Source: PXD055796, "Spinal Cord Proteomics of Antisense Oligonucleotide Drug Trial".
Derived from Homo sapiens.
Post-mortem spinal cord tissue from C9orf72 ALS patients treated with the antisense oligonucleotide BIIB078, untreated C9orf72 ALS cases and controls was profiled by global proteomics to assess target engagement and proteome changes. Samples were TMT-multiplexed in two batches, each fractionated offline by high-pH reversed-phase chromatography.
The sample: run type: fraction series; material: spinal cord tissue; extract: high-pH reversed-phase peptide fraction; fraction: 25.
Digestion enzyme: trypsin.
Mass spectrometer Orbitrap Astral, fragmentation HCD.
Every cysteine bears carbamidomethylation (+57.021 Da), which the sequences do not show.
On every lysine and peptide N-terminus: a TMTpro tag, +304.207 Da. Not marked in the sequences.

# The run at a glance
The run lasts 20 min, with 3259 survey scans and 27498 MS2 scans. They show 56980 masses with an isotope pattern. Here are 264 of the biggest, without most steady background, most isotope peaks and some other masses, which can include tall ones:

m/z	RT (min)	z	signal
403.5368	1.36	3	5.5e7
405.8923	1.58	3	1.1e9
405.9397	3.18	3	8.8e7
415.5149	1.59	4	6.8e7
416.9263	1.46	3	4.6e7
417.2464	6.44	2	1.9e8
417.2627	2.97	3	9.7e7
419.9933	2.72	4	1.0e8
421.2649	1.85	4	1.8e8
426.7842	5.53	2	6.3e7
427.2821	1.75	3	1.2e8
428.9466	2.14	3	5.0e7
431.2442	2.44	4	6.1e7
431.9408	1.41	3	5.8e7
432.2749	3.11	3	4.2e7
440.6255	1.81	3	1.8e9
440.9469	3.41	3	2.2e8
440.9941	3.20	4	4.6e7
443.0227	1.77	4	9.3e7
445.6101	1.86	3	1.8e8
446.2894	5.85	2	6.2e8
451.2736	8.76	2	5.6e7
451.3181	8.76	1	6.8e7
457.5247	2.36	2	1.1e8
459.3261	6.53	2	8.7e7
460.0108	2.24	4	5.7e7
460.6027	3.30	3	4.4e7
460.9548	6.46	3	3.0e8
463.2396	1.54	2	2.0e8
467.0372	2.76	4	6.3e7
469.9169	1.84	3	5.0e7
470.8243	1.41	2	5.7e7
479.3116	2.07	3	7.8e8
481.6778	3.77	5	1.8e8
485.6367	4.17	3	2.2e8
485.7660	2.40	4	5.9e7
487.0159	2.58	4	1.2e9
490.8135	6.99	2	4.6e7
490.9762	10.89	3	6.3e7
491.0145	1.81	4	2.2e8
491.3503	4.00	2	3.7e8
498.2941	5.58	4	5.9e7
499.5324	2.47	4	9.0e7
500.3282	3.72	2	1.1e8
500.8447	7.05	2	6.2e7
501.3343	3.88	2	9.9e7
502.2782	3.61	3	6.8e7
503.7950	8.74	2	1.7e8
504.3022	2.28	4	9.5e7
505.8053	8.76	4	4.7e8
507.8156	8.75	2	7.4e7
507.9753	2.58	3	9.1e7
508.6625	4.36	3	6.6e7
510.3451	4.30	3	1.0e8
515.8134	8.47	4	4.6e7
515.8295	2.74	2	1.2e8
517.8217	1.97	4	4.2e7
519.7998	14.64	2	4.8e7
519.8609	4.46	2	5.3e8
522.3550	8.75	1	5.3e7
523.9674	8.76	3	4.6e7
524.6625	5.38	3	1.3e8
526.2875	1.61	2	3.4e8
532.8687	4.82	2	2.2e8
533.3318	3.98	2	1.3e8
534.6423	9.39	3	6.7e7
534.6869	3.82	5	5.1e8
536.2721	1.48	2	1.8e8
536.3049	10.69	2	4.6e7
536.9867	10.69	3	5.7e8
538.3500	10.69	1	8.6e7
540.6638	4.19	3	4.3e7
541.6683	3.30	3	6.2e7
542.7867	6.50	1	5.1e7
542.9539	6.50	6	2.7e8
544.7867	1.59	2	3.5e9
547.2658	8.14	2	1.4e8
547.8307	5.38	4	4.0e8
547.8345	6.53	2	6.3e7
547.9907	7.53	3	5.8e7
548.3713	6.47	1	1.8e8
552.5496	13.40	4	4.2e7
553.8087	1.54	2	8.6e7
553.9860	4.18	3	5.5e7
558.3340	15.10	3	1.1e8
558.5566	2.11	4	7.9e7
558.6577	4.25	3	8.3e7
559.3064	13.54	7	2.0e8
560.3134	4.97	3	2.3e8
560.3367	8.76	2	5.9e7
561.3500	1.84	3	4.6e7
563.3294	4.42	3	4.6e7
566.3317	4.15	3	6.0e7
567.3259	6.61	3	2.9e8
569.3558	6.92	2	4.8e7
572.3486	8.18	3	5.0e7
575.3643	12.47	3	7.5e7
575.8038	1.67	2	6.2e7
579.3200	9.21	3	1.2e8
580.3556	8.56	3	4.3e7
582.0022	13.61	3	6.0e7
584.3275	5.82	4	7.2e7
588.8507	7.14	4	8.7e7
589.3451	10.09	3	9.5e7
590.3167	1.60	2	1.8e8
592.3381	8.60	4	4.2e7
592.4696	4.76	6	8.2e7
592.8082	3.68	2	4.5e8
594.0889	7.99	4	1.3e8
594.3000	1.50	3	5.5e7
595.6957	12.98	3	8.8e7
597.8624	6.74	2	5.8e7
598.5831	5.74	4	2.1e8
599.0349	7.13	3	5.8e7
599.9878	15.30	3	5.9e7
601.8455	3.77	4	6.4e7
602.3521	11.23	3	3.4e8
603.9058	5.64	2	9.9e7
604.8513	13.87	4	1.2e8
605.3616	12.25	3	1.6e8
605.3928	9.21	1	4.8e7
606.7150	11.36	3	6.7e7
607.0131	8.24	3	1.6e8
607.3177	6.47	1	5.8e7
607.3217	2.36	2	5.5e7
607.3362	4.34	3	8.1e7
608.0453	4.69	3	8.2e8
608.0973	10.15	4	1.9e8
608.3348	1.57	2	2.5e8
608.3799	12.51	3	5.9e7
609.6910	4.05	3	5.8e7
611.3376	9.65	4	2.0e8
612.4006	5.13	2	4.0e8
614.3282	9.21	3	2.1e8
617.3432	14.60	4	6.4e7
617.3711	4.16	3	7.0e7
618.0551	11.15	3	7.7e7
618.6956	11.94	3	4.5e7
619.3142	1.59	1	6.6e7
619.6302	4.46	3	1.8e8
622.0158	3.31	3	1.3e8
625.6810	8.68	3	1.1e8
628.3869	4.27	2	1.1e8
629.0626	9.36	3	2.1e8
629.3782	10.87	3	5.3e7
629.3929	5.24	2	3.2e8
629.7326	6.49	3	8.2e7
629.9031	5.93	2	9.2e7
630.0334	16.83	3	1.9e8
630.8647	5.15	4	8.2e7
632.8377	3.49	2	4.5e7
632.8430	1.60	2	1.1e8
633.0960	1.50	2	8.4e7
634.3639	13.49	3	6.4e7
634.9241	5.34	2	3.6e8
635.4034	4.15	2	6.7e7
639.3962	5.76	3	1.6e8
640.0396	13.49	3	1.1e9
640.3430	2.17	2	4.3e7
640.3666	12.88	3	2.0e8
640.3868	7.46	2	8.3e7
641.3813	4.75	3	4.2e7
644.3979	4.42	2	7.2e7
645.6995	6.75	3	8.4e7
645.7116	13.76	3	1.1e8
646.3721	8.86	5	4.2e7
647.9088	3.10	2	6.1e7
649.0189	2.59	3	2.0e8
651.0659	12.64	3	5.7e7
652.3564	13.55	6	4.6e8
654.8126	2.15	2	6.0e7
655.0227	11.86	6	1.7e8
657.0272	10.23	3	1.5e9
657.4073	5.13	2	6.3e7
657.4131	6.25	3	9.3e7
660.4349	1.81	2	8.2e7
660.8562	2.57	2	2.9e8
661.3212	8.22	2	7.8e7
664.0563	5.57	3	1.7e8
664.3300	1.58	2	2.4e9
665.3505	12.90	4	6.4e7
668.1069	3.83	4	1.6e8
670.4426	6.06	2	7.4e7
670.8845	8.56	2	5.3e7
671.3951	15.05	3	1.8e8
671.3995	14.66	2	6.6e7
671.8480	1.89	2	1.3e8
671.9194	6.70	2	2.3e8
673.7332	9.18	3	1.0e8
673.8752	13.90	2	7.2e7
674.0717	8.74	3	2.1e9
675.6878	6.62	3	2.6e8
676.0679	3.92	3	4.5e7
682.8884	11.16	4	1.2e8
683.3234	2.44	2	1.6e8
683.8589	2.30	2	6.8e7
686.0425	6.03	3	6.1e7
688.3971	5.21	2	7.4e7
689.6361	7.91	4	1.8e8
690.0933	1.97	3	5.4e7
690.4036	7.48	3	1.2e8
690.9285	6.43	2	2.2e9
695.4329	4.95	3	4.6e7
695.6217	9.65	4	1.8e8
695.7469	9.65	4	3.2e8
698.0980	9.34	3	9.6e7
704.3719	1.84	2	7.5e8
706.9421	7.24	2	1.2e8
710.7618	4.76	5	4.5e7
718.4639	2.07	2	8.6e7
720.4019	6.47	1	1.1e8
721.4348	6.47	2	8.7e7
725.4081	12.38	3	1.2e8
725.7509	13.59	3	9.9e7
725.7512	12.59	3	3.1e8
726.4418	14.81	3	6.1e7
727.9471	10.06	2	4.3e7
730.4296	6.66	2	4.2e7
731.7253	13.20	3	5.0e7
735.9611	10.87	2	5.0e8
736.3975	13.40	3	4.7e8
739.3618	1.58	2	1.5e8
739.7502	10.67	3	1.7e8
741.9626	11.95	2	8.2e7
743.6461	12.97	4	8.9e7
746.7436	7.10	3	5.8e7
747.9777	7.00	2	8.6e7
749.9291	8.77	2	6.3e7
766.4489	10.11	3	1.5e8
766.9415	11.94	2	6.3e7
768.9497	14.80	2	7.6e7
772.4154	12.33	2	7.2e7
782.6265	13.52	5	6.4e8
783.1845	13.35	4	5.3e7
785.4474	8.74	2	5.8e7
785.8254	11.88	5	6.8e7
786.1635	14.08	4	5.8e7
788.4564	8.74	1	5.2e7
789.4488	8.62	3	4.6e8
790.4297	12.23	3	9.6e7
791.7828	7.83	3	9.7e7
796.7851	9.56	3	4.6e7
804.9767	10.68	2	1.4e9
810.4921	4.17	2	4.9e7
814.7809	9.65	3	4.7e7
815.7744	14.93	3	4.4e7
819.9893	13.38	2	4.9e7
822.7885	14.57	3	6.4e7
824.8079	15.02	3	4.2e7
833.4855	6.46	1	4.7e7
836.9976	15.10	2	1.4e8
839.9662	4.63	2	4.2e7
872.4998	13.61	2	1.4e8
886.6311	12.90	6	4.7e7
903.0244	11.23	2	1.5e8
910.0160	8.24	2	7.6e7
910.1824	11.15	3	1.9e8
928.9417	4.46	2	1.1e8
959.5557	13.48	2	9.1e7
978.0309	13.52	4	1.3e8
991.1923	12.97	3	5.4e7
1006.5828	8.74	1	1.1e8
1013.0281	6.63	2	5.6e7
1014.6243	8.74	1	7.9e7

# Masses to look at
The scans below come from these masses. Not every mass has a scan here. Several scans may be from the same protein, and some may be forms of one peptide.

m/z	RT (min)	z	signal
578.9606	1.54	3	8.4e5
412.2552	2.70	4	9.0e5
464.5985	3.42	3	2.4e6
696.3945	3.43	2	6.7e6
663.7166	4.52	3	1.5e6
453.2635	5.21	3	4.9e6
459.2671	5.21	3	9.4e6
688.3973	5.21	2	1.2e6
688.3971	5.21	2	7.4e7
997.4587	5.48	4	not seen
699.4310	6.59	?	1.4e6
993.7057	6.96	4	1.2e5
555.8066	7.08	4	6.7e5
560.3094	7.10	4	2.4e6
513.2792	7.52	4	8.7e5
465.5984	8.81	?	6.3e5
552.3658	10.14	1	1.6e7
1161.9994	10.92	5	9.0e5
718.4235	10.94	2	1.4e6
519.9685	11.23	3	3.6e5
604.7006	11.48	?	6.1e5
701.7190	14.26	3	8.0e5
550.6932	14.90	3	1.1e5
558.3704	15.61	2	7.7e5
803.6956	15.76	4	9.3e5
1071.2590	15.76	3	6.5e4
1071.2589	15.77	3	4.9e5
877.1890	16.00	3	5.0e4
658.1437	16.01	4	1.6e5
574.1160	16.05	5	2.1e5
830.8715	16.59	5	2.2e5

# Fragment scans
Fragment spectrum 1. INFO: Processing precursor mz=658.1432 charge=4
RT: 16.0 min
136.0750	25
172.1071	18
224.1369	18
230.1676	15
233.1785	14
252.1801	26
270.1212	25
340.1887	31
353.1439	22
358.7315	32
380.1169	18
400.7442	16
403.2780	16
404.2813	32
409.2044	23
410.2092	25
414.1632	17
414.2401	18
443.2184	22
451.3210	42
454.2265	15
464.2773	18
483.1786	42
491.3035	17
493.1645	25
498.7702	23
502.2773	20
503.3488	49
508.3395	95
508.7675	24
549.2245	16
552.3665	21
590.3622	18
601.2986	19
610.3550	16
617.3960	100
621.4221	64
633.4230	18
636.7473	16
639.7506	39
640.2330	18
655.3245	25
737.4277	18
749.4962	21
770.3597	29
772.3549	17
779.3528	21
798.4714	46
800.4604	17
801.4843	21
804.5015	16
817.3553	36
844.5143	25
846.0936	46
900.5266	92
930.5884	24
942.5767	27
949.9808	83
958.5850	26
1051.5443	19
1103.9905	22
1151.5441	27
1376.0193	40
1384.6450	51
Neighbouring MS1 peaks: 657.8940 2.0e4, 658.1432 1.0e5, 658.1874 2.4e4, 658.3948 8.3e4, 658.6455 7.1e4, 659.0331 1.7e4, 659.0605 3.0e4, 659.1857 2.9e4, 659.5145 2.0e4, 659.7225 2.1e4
What each peak is: 451.32 -> y1 +K; 508.34 -> y2 +G; 621.42 -> y3 +L; 404.28 -> b1 +V; 503.35 -> b2 +V; 617.40 -> b3 +N; 958.59 -> b6 +VEL; 930.59 -> a6
Candidate: VVNVELPIEANLVWQLGK
How sure: 90%

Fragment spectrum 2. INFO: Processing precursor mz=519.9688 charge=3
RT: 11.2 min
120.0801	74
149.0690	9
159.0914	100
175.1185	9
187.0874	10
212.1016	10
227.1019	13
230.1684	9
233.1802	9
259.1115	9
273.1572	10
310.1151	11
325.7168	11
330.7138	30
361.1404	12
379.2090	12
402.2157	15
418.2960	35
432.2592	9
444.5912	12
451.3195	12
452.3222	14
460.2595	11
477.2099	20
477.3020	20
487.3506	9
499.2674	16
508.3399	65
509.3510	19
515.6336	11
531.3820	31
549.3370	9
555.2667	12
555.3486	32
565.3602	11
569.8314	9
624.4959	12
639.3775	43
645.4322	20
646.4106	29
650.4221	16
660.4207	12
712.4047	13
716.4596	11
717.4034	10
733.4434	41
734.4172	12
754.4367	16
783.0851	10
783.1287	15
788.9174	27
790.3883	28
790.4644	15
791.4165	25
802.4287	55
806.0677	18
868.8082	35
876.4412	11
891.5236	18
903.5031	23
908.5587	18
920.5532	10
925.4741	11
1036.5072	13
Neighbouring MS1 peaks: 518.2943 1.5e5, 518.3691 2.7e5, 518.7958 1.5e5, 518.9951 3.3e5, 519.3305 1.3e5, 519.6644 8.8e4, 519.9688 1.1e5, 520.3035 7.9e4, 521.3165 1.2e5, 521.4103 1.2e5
What each peak is: 451.32 -> y1 +K; 508.34 -> y2 +G; 639.38 -> y3 +M; 418.30 -> b1 +L; 531.38 -> b2 +I; 646.41 -> b3 +D; 733.44 -> b4 +S; 159.09 -> immonium W
Candidate: LIDSWMGK
How sure: 99%

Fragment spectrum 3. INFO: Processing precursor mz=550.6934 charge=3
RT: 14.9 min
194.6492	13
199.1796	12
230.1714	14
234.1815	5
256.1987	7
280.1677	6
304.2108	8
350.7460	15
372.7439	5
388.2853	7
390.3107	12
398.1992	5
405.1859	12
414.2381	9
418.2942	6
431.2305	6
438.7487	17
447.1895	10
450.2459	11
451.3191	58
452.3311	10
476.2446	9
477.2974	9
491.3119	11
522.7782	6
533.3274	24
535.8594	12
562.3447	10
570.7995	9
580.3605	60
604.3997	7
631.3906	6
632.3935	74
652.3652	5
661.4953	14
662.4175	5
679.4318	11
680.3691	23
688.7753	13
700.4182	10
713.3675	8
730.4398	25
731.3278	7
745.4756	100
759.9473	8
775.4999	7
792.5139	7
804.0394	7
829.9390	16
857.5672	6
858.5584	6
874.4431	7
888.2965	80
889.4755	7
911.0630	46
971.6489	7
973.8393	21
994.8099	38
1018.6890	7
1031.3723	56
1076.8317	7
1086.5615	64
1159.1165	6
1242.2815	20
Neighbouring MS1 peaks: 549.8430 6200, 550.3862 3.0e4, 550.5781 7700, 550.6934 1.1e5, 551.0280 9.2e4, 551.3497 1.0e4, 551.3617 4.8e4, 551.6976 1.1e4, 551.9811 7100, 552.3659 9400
What each peak is: 451.32 -> y1 +K; 580.36 -> y2 +E; 679.43 -> y3 +V; 792.51 -> y4 +L; 1018.69 -> y6 +LL; 418.29 -> b1 +L; 533.33 -> b2 +D; 632.39 -> b3 +V; 745.48 -> b4 +L; 858.56 -> b5 +L; 971.65 -> b6 +L; 562.34 -> y2-H2O; 775.50 -> y4-NH3; 604.40 -> a3
Candidate: LDVLLLVEK
How sure: 99%

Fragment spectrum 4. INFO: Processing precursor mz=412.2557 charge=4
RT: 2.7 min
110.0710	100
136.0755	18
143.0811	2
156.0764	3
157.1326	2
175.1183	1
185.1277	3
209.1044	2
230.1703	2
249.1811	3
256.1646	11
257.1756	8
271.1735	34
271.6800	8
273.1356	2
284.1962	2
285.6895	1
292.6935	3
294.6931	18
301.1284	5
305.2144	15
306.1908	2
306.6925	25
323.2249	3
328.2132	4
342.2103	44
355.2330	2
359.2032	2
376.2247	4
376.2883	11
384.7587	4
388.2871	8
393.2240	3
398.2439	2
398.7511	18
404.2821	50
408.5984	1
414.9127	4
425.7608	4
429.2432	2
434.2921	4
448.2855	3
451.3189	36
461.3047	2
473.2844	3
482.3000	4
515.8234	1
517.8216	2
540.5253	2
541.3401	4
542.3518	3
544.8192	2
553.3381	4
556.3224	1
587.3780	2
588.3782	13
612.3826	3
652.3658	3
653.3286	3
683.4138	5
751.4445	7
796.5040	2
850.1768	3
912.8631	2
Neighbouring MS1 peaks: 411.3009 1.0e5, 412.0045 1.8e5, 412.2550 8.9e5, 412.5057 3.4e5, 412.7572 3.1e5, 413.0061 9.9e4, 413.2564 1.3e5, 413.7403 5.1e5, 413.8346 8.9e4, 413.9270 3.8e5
What each peak is: 451.32 -> y1 +K; 588.38 -> y2 +H; 294.69 -> y2 2+; 751.44 -> y3 +Y; 376.22 -> y3 2+; 425.76 -> y4 2+ +V; 482.30 -> y5 2+ +L; 517.82 -> y6 2+ +A; 553.34 -> y7 2+ +A; 414.91 -> y8 3+ +H; 404.28 -> b1 +V; 541.34 -> b2 +H; 271.17 -> b2 2+; 612.38 -> b3 +A; 306.69 -> b3 2+; 683.41 -> b4 +A; 342.21 -> b4 2+; 796.50 -> b5 +L; 398.75 -> b5 2+; 448.29 -> b6 2+ +V; 434.29 -> y1-NH3; 544.82 -> y7-NH3 2+; 376.29 -> a1; 143.08 -> int AA; 157.13 -> int AL-CO; 185.13 -> int AL; 209.10 -> int HA; 256.16 -> int AAL; 273.14 -> int YH-CO; 284.20 -> int ALV; 301.13 -> int YH; 355.23 -> int AALV; 393.22 -> int HAAL; 110.07 -> immonium H; 136.08 -> immonium Y; 305.21 -> whole tag
Candidate: VHAALVYHK
How sure: 99%

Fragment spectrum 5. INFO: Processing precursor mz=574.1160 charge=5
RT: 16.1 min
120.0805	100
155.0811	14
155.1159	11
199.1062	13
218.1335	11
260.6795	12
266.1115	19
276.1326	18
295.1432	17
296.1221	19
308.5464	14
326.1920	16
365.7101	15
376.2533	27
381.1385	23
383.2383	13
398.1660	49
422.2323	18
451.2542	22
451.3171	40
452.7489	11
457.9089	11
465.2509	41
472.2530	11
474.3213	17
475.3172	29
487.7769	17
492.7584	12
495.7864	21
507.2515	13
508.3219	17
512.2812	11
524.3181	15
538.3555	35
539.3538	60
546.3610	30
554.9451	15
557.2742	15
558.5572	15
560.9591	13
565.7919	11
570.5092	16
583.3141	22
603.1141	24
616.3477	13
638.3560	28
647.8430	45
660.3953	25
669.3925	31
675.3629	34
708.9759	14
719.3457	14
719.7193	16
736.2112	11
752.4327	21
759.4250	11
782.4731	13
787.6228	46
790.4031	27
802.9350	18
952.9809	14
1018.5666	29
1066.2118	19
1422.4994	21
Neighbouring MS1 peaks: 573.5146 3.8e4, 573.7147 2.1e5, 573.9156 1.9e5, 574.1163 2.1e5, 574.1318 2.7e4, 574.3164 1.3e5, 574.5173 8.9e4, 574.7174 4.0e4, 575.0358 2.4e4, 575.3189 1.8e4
What each peak is: 451.32 -> y1 +K; 538.36 -> y2 +S; 669.39 -> y3 +M; 782.47 -> y4 +I; 376.25 -> b1 +A; 475.32 -> b2 +V; 546.36 -> b3 +A; 660.40 -> b4 +N; 1018.57 -> b8; 260.68 -> y2-H2O 2+; 326.19 -> y3-H2O 2+; 495.79 -> y6-H2O 2+; 638.36 -> y9-NH3 2+; 276.13 -> int GAF; 398.17 -> int NGPE; 120.08 -> immonium F; 539.35 -> y2 iso1
Candidate: AVANETGAFFFLINGPEIMSK selected as M+2
How sure: 90%

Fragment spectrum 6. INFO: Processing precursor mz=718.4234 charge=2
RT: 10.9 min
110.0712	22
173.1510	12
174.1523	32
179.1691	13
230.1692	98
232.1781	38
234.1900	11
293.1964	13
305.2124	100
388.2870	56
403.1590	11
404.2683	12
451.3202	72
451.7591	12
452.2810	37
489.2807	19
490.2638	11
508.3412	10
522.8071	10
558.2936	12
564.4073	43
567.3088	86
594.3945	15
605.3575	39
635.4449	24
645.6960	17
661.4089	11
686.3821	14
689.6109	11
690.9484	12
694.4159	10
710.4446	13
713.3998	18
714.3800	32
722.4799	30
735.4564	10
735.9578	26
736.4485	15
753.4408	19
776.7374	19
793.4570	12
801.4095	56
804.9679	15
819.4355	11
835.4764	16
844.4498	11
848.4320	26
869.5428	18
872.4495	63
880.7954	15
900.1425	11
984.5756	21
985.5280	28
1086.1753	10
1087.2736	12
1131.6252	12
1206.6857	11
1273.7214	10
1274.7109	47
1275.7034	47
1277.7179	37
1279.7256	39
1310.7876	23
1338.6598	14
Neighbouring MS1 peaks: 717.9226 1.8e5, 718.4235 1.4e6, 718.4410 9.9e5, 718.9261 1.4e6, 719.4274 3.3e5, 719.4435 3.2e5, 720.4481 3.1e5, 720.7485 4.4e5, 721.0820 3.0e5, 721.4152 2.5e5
What each peak is: 451.32 -> y1 +K; 564.41 -> y2 +L; 635.44 -> y3 +A; 722.48 -> y4 +S; 869.54 -> y5 +F; 984.58 -> y6 +D; 452.28 -> b1 +F; 567.31 -> b2 +D; 714.38 -> b3 +F; 801.41 -> b4 +S; 872.45 -> b5 +A; 985.53 -> b6 +L; 686.38 -> a3; 844.45 -> a5; 305.21 -> whole tag
Candidate: FDFSALK
How sure: 99%

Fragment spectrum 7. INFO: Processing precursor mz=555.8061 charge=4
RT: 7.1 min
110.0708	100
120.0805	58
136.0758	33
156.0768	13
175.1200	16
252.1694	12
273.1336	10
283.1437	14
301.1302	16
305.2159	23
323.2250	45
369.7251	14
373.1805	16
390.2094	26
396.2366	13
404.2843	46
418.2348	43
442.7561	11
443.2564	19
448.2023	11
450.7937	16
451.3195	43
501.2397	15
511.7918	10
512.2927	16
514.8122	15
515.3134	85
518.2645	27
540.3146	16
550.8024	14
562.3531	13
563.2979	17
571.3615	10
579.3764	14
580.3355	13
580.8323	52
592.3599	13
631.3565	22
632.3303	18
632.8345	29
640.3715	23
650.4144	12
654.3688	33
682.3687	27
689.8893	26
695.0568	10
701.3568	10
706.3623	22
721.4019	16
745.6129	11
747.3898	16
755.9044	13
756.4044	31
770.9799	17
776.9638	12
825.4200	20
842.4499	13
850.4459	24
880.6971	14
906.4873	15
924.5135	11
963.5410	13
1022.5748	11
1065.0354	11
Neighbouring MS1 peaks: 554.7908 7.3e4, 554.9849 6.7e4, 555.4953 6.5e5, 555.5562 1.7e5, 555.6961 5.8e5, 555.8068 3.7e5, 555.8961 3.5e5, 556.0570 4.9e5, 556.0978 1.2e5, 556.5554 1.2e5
What each peak is: 175.12 -> y1 +R; 390.21 -> y3 +QS; 518.26 -> y4 +Q; 631.36 -> y5 +L; 842.45 -> y7 +QT(-h2o); 450.79 -> b2 2+ +KY; 515.31 -> b3 2+ +E; 580.83 -> b4 2+ +M; 654.37 -> b5 2+ +F; 689.89 -> b6 2+ +A; 373.18 -> y3-NH3; 501.24 -> y4-NH3; 825.42 -> y7-NH3; 120.08 -> immonium F; 136.08 -> immonium Y; 305.22 -> whole tag
Candidate: KYEMFAQT(-h2o)LQQSR
How sure: 90%

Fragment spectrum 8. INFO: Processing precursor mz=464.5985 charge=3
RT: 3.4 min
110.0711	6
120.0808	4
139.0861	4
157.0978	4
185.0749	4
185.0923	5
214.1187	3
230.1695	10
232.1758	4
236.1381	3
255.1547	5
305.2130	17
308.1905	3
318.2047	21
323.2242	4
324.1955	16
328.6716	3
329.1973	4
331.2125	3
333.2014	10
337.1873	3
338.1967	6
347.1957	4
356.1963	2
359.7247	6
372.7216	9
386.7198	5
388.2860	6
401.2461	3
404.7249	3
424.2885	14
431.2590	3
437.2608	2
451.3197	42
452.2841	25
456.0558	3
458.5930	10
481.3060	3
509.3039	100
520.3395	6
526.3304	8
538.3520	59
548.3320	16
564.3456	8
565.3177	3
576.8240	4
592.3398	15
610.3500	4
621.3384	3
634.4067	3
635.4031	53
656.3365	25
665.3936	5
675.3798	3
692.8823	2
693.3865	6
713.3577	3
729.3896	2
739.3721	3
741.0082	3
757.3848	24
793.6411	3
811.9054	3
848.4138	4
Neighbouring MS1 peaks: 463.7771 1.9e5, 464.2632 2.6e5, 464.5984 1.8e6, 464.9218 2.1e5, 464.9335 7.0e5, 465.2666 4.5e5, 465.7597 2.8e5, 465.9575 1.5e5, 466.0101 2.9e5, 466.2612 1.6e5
What each peak is: 451.32 -> y1 +K; 538.35 -> y2 +S; 635.40 -> y3 +P; 318.20 -> y3 2+; 452.28 -> b1 +F; 509.30 -> b2 +G; 656.34 -> b3 +M(ox); 757.38 -> b4 +T; 520.34 -> y2-H2O; 359.72 -> y4-H2O 2+; 592.34 -> b3-CH4SO; 693.39 -> b4-CH4SO; 739.37 -> b4-H2O; 424.29 -> a1; 481.31 -> a2; 729.39 -> a4; 458.59 -> precursor-H2O 3+; 157.10 -> int PS-CO; 185.09 -> int PS; 120.08 -> immonium F; 305.21 -> whole tag
Candidate: FGM(ox)TPSK
How sure: 99%

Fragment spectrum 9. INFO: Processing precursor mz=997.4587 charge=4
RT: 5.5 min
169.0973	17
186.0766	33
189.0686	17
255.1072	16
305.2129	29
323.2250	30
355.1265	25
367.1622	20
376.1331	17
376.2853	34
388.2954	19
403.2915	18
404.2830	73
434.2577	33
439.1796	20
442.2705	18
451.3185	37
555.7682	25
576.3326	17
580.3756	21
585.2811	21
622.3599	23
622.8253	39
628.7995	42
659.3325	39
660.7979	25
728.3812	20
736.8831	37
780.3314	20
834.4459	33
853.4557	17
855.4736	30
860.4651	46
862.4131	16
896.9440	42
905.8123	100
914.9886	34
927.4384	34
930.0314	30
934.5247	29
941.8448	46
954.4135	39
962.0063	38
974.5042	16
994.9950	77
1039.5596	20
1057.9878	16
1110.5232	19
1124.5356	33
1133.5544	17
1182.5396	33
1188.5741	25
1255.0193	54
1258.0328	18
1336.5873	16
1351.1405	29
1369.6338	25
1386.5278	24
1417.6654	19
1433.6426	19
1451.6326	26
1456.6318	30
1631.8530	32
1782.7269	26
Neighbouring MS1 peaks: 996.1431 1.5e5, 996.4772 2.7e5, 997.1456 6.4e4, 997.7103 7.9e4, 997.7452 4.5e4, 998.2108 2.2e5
What each peak is: 451.32 -> y1 +K; 736.88 -> y10 2+; 1124.54 -> y16 2+; 404.28 -> b1 +V; 860.47 -> b5; 974.50 -> b6 +N; 728.38 -> y10-NH3 2+; 1433.64 -> y22-H2O 2+; 376.29 -> a1; 305.21 -> whole tag
Candidate: VPTEENEM(ox)SSEADMECLNQRPPENPDTDK
How sure: 50%
Close rivals: VPTEENEMSSEADM(ox)ECLNQRPPENPDTDK (5%)
Same sequence; the site is what is uncertain.

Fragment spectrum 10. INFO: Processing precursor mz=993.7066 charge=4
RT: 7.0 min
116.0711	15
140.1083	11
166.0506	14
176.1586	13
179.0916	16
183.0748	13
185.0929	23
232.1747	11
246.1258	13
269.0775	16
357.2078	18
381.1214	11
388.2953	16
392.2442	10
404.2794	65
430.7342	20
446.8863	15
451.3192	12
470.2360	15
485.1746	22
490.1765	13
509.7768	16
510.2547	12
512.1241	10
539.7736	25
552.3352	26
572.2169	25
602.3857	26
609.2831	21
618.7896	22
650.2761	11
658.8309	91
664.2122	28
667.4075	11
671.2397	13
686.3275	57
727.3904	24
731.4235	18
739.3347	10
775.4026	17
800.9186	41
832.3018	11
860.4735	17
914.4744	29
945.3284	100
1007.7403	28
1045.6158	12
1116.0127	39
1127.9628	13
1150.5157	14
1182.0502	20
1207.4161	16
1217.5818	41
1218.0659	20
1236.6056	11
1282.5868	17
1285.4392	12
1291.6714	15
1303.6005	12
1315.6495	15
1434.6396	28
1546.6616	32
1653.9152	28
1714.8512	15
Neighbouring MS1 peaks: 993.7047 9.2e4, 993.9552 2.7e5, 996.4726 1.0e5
What each peak is: 451.32 -> y1 +K; 667.41 -> y3 +TD; 658.83 -> y9 2+; 800.92 -> y11 2+ +QR; 1714.85 -> y12 +N; 914.47 -> y13 2+ +L; 1182.05 -> y17 2+; 1217.58 -> y18 2+ +A; 1434.64 -> y22 2+; 404.28 -> b1 +V; 602.39 -> b3 +PT; 731.42 -> b4 +E; 860.47 -> b5 +E; 1116.01 -> y16-NH3 2+; 572.22 -> int PTEEN(deam); 650.28 -> int PPENPD
Candidate: VPTEEN(deam)EMSSEADMECLNQRPPENPDTDK
How sure: 35%
Close rivals: VPTEENEMSSEADMECLNQRPPENPDTDK selected as M+1 (30%); VPTEENEMSSEADMECLN(deam)QRPPENPDTDK (20%)
The extra dalton could be deamidation or an isotope peak.

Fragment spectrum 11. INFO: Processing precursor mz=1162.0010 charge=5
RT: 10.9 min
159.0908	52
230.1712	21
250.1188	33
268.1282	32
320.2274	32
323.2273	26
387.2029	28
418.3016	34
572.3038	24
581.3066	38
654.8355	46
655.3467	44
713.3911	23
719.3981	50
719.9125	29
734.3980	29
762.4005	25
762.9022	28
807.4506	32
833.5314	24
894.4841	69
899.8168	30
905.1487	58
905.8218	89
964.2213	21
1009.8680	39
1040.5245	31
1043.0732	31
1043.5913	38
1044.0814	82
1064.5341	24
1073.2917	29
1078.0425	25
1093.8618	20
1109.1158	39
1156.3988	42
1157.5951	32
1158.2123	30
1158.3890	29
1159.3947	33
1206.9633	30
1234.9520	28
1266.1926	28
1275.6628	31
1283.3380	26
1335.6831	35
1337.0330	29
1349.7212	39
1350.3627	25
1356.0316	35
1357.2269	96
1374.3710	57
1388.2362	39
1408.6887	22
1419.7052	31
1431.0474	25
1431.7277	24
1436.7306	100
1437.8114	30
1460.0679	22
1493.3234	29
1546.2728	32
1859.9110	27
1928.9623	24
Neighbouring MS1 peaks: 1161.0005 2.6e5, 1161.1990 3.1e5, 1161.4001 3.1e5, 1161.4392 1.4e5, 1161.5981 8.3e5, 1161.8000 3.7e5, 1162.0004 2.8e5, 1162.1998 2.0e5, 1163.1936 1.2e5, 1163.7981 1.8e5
What each peak is: no ion series assigned
Candidate: no reliable match

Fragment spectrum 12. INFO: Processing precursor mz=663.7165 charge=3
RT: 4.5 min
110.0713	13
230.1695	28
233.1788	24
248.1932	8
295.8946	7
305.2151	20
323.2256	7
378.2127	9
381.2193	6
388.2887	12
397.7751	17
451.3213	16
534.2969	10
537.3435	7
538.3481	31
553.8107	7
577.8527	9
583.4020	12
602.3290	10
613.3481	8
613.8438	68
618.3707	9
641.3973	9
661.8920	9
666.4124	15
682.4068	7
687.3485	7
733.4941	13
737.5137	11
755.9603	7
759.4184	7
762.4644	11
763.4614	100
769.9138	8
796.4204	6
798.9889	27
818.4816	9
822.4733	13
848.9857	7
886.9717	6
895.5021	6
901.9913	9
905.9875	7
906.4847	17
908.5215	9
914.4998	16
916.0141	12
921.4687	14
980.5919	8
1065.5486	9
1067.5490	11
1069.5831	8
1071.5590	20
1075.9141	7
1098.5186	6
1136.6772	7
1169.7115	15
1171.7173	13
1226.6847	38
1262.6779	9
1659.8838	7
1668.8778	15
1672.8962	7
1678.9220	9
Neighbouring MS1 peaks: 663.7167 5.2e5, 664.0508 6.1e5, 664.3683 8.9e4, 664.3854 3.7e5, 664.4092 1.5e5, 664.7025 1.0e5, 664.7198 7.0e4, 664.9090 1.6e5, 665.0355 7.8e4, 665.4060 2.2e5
What each peak is: 451.32 -> y1 +K; 538.35 -> y2 +S; 666.41 -> y3 +Q; 763.46 -> y4 +P; 737.51 -> b1 +K; 397.78 -> b2 2+ +G; 1226.68 -> b5 +WMD; 613.84 -> b5 2+; 769.91 -> b8 2+ +PQS; 305.22 -> whole tag
Candidate: KGWMDPQSK
How sure: 99%

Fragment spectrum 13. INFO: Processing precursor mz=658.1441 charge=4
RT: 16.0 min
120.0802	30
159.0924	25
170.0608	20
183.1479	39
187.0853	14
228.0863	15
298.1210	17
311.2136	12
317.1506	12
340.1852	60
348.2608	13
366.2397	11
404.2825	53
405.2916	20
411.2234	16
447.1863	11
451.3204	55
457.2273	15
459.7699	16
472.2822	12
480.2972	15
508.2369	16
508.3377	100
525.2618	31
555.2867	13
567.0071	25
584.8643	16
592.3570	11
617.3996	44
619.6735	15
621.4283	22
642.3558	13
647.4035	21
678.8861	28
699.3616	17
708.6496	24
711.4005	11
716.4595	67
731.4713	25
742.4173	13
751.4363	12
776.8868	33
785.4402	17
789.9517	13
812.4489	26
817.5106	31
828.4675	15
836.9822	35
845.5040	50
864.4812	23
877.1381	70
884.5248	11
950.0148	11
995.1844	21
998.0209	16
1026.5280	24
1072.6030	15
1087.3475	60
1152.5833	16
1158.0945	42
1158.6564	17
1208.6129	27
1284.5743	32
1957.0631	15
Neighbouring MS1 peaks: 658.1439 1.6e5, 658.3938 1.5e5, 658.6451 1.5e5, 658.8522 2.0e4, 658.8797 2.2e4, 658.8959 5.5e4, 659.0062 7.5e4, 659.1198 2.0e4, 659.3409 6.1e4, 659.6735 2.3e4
Same precursor as scan 1 and at about the same time. The peaks in common include that scan's b1, b3, y1, y2 and y3.
What each peak is: 451.32 -> y1 +K; 508.34 -> y2 +G; 621.43 -> y3 +L; 311.21 -> y3 2+; 404.28 -> b1 +V; 617.40 -> b3 +VN; 716.46 -> b4 +V; 845.50 -> b5 +E; 731.47 -> y4-H2O; 459.77 -> y5-NH3 2+; 884.52 -> y13-NH3 2+; 828.47 -> b5-NH3; 817.51 -> a5; 340.19 -> int ELP; 411.22 -> int PIEA; 159.09 -> immonium W
Candidate: VVNVELPIEANLVWQLGK
How sure: 90%

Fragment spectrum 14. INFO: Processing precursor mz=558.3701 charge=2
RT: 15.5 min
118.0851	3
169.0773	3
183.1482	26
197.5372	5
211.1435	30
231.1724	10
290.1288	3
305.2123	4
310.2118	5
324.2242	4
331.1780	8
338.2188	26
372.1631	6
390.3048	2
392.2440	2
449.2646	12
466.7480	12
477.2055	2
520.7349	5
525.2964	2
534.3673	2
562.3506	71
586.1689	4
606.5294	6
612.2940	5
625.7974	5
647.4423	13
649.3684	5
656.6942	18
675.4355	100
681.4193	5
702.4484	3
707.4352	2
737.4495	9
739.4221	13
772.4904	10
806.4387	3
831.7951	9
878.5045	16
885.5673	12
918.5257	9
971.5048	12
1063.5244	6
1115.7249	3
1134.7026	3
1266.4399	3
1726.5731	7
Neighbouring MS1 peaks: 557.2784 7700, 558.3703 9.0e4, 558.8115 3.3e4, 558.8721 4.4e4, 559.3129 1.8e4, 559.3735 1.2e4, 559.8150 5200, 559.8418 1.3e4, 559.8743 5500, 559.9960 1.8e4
What each peak is: 118.09 -> y1 +V; 231.17 -> y2 +L; 392.24 -> b1 +S; 449.26 -> b2 +G; 562.35 -> b3 +I; 675.44 -> b4 +L; 772.49 -> b5 +P; 885.57 -> b6 +I; 647.44 -> a4; 1115.72 -> precursor; 183.15 -> int LP-CO; 211.14 -> int LP; 324.22 -> int ILP; 305.21 -> whole tag
Candidate: SGILPILV
How sure: 90%
Close rivals: SGLLPILV (10%)
The I/L forms fit the peaks equally well.

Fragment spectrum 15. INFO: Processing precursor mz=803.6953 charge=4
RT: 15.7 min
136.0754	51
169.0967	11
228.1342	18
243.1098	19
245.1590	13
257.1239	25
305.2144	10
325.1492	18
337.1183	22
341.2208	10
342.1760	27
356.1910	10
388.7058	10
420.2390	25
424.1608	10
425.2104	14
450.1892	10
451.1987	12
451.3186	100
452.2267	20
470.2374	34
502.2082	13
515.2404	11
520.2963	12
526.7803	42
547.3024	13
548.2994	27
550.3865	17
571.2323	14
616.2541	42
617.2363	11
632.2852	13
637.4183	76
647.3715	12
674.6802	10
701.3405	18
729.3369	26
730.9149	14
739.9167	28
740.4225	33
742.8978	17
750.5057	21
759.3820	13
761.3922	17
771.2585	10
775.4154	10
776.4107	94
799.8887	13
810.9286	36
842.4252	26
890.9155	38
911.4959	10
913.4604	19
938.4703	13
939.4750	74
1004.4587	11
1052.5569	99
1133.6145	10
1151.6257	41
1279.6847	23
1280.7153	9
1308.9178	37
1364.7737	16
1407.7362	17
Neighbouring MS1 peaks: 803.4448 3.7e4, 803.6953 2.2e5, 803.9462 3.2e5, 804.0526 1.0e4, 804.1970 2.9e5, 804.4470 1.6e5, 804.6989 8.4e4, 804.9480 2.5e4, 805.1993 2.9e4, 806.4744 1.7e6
What each peak is: 451.32 -> y1 +K; 550.39 -> y2 +V; 637.42 -> y3 +S; 750.51 -> y4 +L; 739.92 -> y10 2+; 420.24 -> b1 +D; 548.30 -> b2 +Q; 647.37 -> b3 +V; 776.41 -> b4 +E; 939.48 -> b5 +Y; 1052.56 -> b6 +L; 1151.63 -> b7 +V; 1279.68 -> b8 +Q; 1407.74 -> b9 +Q; 730.91 -> y10-H2O 2+; 759.38 -> b4-NH3; 1133.61 -> b7-H2O; 228.13 -> int QV; 243.11 -> int QN; 257.12 -> int QQ; 341.22 -> int LVQ; 342.18 -> int QNV; 356.19 -> int VQQ; 470.24 -> int VQQN; 502.21 -> int PPFC; 616.25 -> int PPFCN; 632.29 -> int PFCNL; 729.34 -> int PPFCNL; 136.08 -> immonium Y; 305.21 -> whole tag; 740.42 -> y10 2+ iso1
Candidate: DQVEYLVQQNVIPPFCNLLSVK
How sure: 99%

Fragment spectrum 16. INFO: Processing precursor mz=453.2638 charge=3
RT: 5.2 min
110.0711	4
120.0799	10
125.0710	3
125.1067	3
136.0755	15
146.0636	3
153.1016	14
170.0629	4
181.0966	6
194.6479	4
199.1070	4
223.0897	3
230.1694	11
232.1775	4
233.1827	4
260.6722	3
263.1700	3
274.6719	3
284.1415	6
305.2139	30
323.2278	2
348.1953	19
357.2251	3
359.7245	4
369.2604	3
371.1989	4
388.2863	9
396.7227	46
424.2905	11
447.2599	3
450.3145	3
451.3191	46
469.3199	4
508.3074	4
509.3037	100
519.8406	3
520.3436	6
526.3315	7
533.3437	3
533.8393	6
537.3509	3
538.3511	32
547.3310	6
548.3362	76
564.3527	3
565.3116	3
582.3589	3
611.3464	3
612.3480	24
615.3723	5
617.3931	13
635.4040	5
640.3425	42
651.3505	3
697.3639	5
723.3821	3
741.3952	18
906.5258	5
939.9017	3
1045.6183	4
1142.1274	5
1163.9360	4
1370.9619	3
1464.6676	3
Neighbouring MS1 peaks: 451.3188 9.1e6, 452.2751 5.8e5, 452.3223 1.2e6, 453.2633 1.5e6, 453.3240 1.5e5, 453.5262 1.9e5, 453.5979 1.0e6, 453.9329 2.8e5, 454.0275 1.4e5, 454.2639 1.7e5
What each peak is: 451.32 -> y1 +K; 520.34 -> y2 +S(-h2o); 260.67 -> y2 2+; 617.39 -> y3 +P; 359.72 -> y4 2+ +T; 509.30 -> b2 +FG; 640.34 -> b3 +M; 741.40 -> b4 +T; 723.38 -> b4-H2O; 424.29 -> a1; 612.35 -> a3; 447.26 -> precursor-H2O 3+; 181.10 -> int TP-H2O; 199.11 -> int TP; 120.08 -> immonium F; 305.21 -> whole tag
Candidate: FGMTPS(-h2o)K
How sure: 40%
Close rivals: FGMT(-h2o)PSK (30%)
Same sequence; the site is what is uncertain.

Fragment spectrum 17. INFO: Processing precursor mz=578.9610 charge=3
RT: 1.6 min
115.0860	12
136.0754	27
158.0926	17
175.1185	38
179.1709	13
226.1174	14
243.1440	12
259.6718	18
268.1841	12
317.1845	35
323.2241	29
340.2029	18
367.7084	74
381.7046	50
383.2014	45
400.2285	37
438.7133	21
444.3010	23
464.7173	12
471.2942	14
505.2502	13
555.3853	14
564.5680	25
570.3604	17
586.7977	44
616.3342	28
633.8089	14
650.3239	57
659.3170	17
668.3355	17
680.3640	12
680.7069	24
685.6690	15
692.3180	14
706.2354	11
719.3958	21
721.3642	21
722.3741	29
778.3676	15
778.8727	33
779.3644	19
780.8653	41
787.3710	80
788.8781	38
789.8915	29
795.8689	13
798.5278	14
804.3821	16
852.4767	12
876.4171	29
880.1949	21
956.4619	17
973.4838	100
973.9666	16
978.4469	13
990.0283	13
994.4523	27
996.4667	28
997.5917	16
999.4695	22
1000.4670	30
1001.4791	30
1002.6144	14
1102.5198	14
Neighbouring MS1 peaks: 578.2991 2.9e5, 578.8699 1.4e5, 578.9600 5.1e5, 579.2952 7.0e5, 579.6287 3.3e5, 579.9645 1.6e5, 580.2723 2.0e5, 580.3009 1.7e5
What each peak is: 175.12 -> y1 +R; 400.23 -> y3 +PQ; 650.32 -> y5 +SY; 779.36 -> y6 +E; 876.42 -> y7 +P; 438.71 -> y7 2+; 1102.52 -> y9 +EP; 259.67 -> b2 2+ +GR; 317.18 -> b3 2+ +D; 381.70 -> b4 2+ +E; 586.80 -> b8 2+; 668.34 -> b9 2+ +Y; 158.09 -> y1-NH3; 383.20 -> y3-NH3; 616.33 -> b3-NH3; 659.32 -> b9-H2O 2+; 136.08 -> immonium Y
Candidate: GRDEPPESYPQR
How sure: 99%

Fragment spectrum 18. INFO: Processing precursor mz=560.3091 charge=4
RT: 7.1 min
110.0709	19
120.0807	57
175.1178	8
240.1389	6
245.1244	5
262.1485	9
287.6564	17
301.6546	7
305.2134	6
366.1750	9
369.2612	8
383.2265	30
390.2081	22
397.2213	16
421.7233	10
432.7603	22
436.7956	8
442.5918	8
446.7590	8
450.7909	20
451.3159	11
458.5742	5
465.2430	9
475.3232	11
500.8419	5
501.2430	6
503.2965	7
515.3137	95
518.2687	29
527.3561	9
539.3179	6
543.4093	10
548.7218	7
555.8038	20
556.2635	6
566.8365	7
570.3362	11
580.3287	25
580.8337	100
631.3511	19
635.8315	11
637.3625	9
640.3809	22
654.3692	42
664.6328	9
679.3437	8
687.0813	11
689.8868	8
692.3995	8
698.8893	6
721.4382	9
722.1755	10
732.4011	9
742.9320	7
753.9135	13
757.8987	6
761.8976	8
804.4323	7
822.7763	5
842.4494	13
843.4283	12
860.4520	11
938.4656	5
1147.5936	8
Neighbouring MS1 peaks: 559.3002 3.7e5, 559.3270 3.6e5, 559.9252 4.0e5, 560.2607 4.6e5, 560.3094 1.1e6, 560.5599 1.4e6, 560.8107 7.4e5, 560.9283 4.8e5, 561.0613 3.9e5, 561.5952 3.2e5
Against scan 7, this peptide measures about 18.01 Da heavier. The peaks in common include that scan's b3 2+, b4 2+, b5 2+, b6 2+, y1, y3, y4 and y5. Shifted by that mass: scan 7's y7 to 860.45.
What each peak is: 175.12 -> y1 +R; 262.15 -> y2 +S; 390.21 -> y3 +Q; 518.27 -> y4 +Q; 631.35 -> y5 +L; 732.40 -> y6 +T; 860.45 -> y7 +Q; 369.26 -> b1 2+ +K; 450.79 -> b2 2+ +Y; 515.31 -> b3 2+ +E; 580.83 -> b4 2+ +M; 654.37 -> b5 2+ +F; 689.89 -> b6 2+ +A; 753.91 -> b7 2+ +Q; 804.43 -> b8 2+ +T; 245.12 -> y2-NH3; 501.24 -> y4-NH3; 842.45 -> y7-H2O; 843.43 -> y7-NH3; 421.72 -> y7-H2O 2+; 555.80 -> precursor-H2O 4+; 120.08 -> immonium F; 305.21 -> whole tag
Candidate: KYEMFAQTLQQSR
How sure: 99%

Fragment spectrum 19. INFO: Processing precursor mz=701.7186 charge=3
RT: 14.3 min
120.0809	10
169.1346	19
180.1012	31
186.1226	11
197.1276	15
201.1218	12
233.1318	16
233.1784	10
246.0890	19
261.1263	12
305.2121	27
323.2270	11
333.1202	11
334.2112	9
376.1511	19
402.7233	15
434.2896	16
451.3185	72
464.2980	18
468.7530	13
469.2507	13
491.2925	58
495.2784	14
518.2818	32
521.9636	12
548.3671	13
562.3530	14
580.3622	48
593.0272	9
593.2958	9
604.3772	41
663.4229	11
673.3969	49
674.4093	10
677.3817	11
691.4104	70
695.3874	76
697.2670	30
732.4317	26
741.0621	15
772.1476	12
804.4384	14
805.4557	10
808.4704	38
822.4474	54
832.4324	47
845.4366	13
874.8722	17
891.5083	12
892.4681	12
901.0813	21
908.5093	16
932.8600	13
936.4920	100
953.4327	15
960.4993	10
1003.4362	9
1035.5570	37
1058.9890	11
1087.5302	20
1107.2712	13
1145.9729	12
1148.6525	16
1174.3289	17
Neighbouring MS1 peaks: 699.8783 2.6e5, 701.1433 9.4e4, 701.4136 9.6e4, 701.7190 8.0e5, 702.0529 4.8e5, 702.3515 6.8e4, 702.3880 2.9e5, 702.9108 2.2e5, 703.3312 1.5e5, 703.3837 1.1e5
What each peak is: 451.32 -> y1 +K; 580.36 -> y2 +E; 695.39 -> y3 +D; 808.47 -> y4 +L; 491.29 -> b1 +W; 604.38 -> b2 +L; 691.41 -> b3 +S; 822.45 -> b4 +M; 936.49 -> b5 +N; 1035.56 -> b6 +V; 1148.65 -> b7 +L; 434.29 -> y1-NH3; 562.35 -> y2-H2O; 677.38 -> y3-H2O; 891.51 -> y5-CH4SO; 469.25 -> y5-H2O 2+; 673.40 -> b3-H2O; 804.44 -> b4-H2O; 201.12 -> int LS; 233.13 -> int LM(ox)-CO; 246.09 -> int MN; 261.13 -> int LM(ox); 333.12 -> int SMN; 376.15 -> int M(ox)LD; 305.21 -> whole tag
Candidate: WLSMNVLM(ox)LDEK
How sure: 99%

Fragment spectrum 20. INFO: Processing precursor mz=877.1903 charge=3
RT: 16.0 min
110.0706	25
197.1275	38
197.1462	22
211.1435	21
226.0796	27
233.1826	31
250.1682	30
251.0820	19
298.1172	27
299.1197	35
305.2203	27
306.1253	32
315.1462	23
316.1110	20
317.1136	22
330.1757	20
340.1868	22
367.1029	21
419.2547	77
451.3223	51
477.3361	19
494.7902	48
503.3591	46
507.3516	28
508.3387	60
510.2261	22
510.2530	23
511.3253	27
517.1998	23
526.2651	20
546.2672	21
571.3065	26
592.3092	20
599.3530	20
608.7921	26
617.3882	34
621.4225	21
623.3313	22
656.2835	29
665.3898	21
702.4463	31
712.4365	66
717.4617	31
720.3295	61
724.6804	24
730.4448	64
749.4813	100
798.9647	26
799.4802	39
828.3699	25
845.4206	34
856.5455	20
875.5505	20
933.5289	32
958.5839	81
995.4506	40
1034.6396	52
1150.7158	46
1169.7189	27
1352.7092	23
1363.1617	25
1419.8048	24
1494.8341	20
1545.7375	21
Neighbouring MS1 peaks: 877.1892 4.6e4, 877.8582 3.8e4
The same neutral mass as scan 13, at another charge and at about the same time. Shared peaks include that scan's b3, y1, y2 and y3.
What each peak is: 451.32 -> y1 +K; 508.34 -> y2 +G; 621.42 -> y3 +L; 749.48 -> y4 +Q; 1034.64 -> y6 +VW; 503.36 -> b2 +VV; 617.39 -> b3 +N; 958.58 -> b6 +VEL; 1150.72 -> b8-H2O; 340.19 -> int ELP
Candidate: VVNVELPIEANLVWQLGK
How sure: 90%

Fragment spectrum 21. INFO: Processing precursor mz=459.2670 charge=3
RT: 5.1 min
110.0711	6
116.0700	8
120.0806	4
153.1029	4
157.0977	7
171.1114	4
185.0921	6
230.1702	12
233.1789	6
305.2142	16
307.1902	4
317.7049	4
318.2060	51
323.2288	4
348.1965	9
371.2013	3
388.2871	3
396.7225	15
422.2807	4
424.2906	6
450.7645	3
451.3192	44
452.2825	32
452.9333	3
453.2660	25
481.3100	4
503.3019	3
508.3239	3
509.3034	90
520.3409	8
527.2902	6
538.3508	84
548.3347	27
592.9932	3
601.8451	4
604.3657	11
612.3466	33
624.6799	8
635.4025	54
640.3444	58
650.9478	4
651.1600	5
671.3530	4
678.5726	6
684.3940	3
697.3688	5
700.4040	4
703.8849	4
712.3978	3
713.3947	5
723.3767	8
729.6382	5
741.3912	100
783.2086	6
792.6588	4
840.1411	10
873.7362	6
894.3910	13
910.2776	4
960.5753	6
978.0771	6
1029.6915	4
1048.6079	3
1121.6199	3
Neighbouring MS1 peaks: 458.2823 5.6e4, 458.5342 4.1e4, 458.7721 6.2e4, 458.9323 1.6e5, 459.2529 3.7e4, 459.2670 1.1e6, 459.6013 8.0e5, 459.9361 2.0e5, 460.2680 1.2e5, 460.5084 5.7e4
Relative to scan 8, this peptide measures about 15.99 Da lighter. Shared peaks include scan 8's b1, b2, y1, y2, y3 and y3 2+. Shifted by that mass: that scan's b3 to 640.34, b4 to 741.39.
What each peak is: 451.32 -> y1 +K; 538.35 -> y2 +S; 635.40 -> y3 +P; 318.21 -> y3 2+; 452.28 -> b1 +F; 509.30 -> b2 +G; 640.34 -> b3 +M; 741.39 -> b4 +T; 520.34 -> y2-H2O; 723.38 -> b4-H2O; 424.29 -> a1; 481.31 -> a2; 612.35 -> a3; 713.39 -> a4; 453.27 -> precursor-H2O 3+; 157.10 -> int PS-CO; 185.09 -> int PS; 120.08 -> immonium F; 305.21 -> whole tag
Candidate: FGMTPSK
How sure: 99%

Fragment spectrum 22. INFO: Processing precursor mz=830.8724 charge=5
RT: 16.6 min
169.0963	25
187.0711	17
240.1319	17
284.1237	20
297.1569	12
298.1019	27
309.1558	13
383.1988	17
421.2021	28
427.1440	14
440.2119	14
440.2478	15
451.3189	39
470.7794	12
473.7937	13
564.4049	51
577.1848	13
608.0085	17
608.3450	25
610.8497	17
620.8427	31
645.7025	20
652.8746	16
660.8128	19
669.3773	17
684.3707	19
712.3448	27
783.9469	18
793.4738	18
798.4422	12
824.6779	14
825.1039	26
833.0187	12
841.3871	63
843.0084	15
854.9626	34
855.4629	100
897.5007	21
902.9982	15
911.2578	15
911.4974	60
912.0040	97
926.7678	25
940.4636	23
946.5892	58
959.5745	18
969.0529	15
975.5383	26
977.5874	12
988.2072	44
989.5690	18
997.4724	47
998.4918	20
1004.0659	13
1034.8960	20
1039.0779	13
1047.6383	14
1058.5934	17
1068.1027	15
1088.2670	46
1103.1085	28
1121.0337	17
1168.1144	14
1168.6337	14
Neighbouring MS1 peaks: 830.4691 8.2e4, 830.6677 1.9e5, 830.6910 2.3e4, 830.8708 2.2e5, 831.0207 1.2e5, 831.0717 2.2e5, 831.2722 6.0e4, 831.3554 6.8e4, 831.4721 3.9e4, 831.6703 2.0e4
What each peak is: 451.32 -> y1 +K; 564.40 -> y2 +I; 946.59 -> y6; 473.79 -> y6 2+; 1047.64 -> y7 +T; 793.47 -> y13 2+; 843.01 -> y14 2+ +V; 959.57 -> b6; 684.37 -> b10 2+; 854.96 -> b14 2+; 911.50 -> b15 2+ +L; 1039.08 -> b18 2+ +LAA; 1103.11 -> b20 2+ +GA; 1168.63 -> b21 2+ +M; 903.00 -> b15-NH3 2+; 1058.59 -> b19-H2O 2+; 240.13 -> int PAA; 284.12 -> int PAD; 440.25 -> int PAASL; 855.46 -> b14 2+ iso1; 912.00 -> b15 2+ iso1
Candidate: LLLADEN(deam)GHVGGLNLLAAGAMAGVPAASLVTPADVIK selected as M+2
How sure: 65%

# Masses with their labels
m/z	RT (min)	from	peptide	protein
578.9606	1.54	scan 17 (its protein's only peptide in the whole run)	GRDEPPESYPQR	EIF2AK4 (rests on one peptide)
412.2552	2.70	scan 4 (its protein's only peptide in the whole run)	VHAALVYHK	PPP1R8 (rests on one peptide)
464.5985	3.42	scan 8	FGM(ox)TPSK	VCP
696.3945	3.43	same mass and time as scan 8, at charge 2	FGM(ox)TPSK	VCP
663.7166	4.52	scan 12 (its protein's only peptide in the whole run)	KGWMDPQSK	P2RX7 (rests on one peptide)
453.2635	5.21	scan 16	FGMTPS(-h2o)K (only a guess)	VCP, if the peptide is right
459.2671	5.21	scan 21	FGMTPSK	VCP
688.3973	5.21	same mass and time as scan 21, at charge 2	FGMTPSK	VCP
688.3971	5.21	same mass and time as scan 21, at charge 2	FGMTPSK	VCP
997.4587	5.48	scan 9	VPTEENEM(ox)SSEADMECLNQRPPENPDTDK (uncertain)	HSPH1, if the peptide is right
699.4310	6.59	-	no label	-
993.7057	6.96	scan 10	VPTEEN(deam)EMSSEADMECLNQRPPENPDTDK (uncertain)	HSPH1
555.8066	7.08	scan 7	KYEMFAQT(-h2o)LQQSR	VCP
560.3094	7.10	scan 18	KYEMFAQTLQQSR	VCP
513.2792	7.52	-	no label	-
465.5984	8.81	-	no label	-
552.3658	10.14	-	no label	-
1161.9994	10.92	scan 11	no label	-
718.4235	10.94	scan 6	FDFSALK	PGM1
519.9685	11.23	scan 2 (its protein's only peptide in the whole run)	LIDSWMGK	RECQL (rests on one peptide)
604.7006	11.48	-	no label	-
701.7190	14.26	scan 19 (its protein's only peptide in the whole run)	WLSMNVLM(ox)LDEK	GATM (rests on one peptide)
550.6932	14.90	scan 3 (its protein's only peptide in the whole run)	LDVLLLVEK	ARAP2 (rests on one peptide)
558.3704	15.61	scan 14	SGILPILV	KPNA3 (or a close relative)
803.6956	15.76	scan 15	DQVEYLVQQNVIPPFCNLLSVK	KPNA3
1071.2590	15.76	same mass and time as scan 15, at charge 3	DQVEYLVQQNVIPPFCNLLSVK	KPNA3
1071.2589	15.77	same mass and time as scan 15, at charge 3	DQVEYLVQQNVIPPFCNLLSVK	KPNA3
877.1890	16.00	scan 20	VVNVELPIEANLVWQLGK	HSPH1
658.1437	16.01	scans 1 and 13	VVNVELPIEANLVWQLGK	HSPH1
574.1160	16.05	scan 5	AVANETGAFFFLINGPEIMSK selected as M+2	VCP
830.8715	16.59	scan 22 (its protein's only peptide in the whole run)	LLLADEN(deam)GHVGGLNLLAAGAMAGVPAASLVTPADVIK selected as M+2 (uncertain)	SLC25A12, if the peptide is right (rests on one peptide)

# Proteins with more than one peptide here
- Scans 1, 10, 13 and 20: 2 peptides of Heat shock protein 105 kDa (HSPH1, Q92598). These scans cover residues 501-529 and 591-608 of its 858 residues. Scan 9 may belong here too.
- Scans 5, 7, 8, 18 and 21: 3 peptides of Transitional endoplasmic reticulum ATPase (VCP, P55072). These scans cover residues 257-277, 506-512 and 754-766 of its 806 residues. Scan 16 may belong here too.
- Scans 14 and 15: 2 peptides of Importin subunit alpha-4 (KPNA3, O00505). These scans cover residues 113-120 and 402-423 of its 521 residues. 1 of the peptides could also come from a close relative.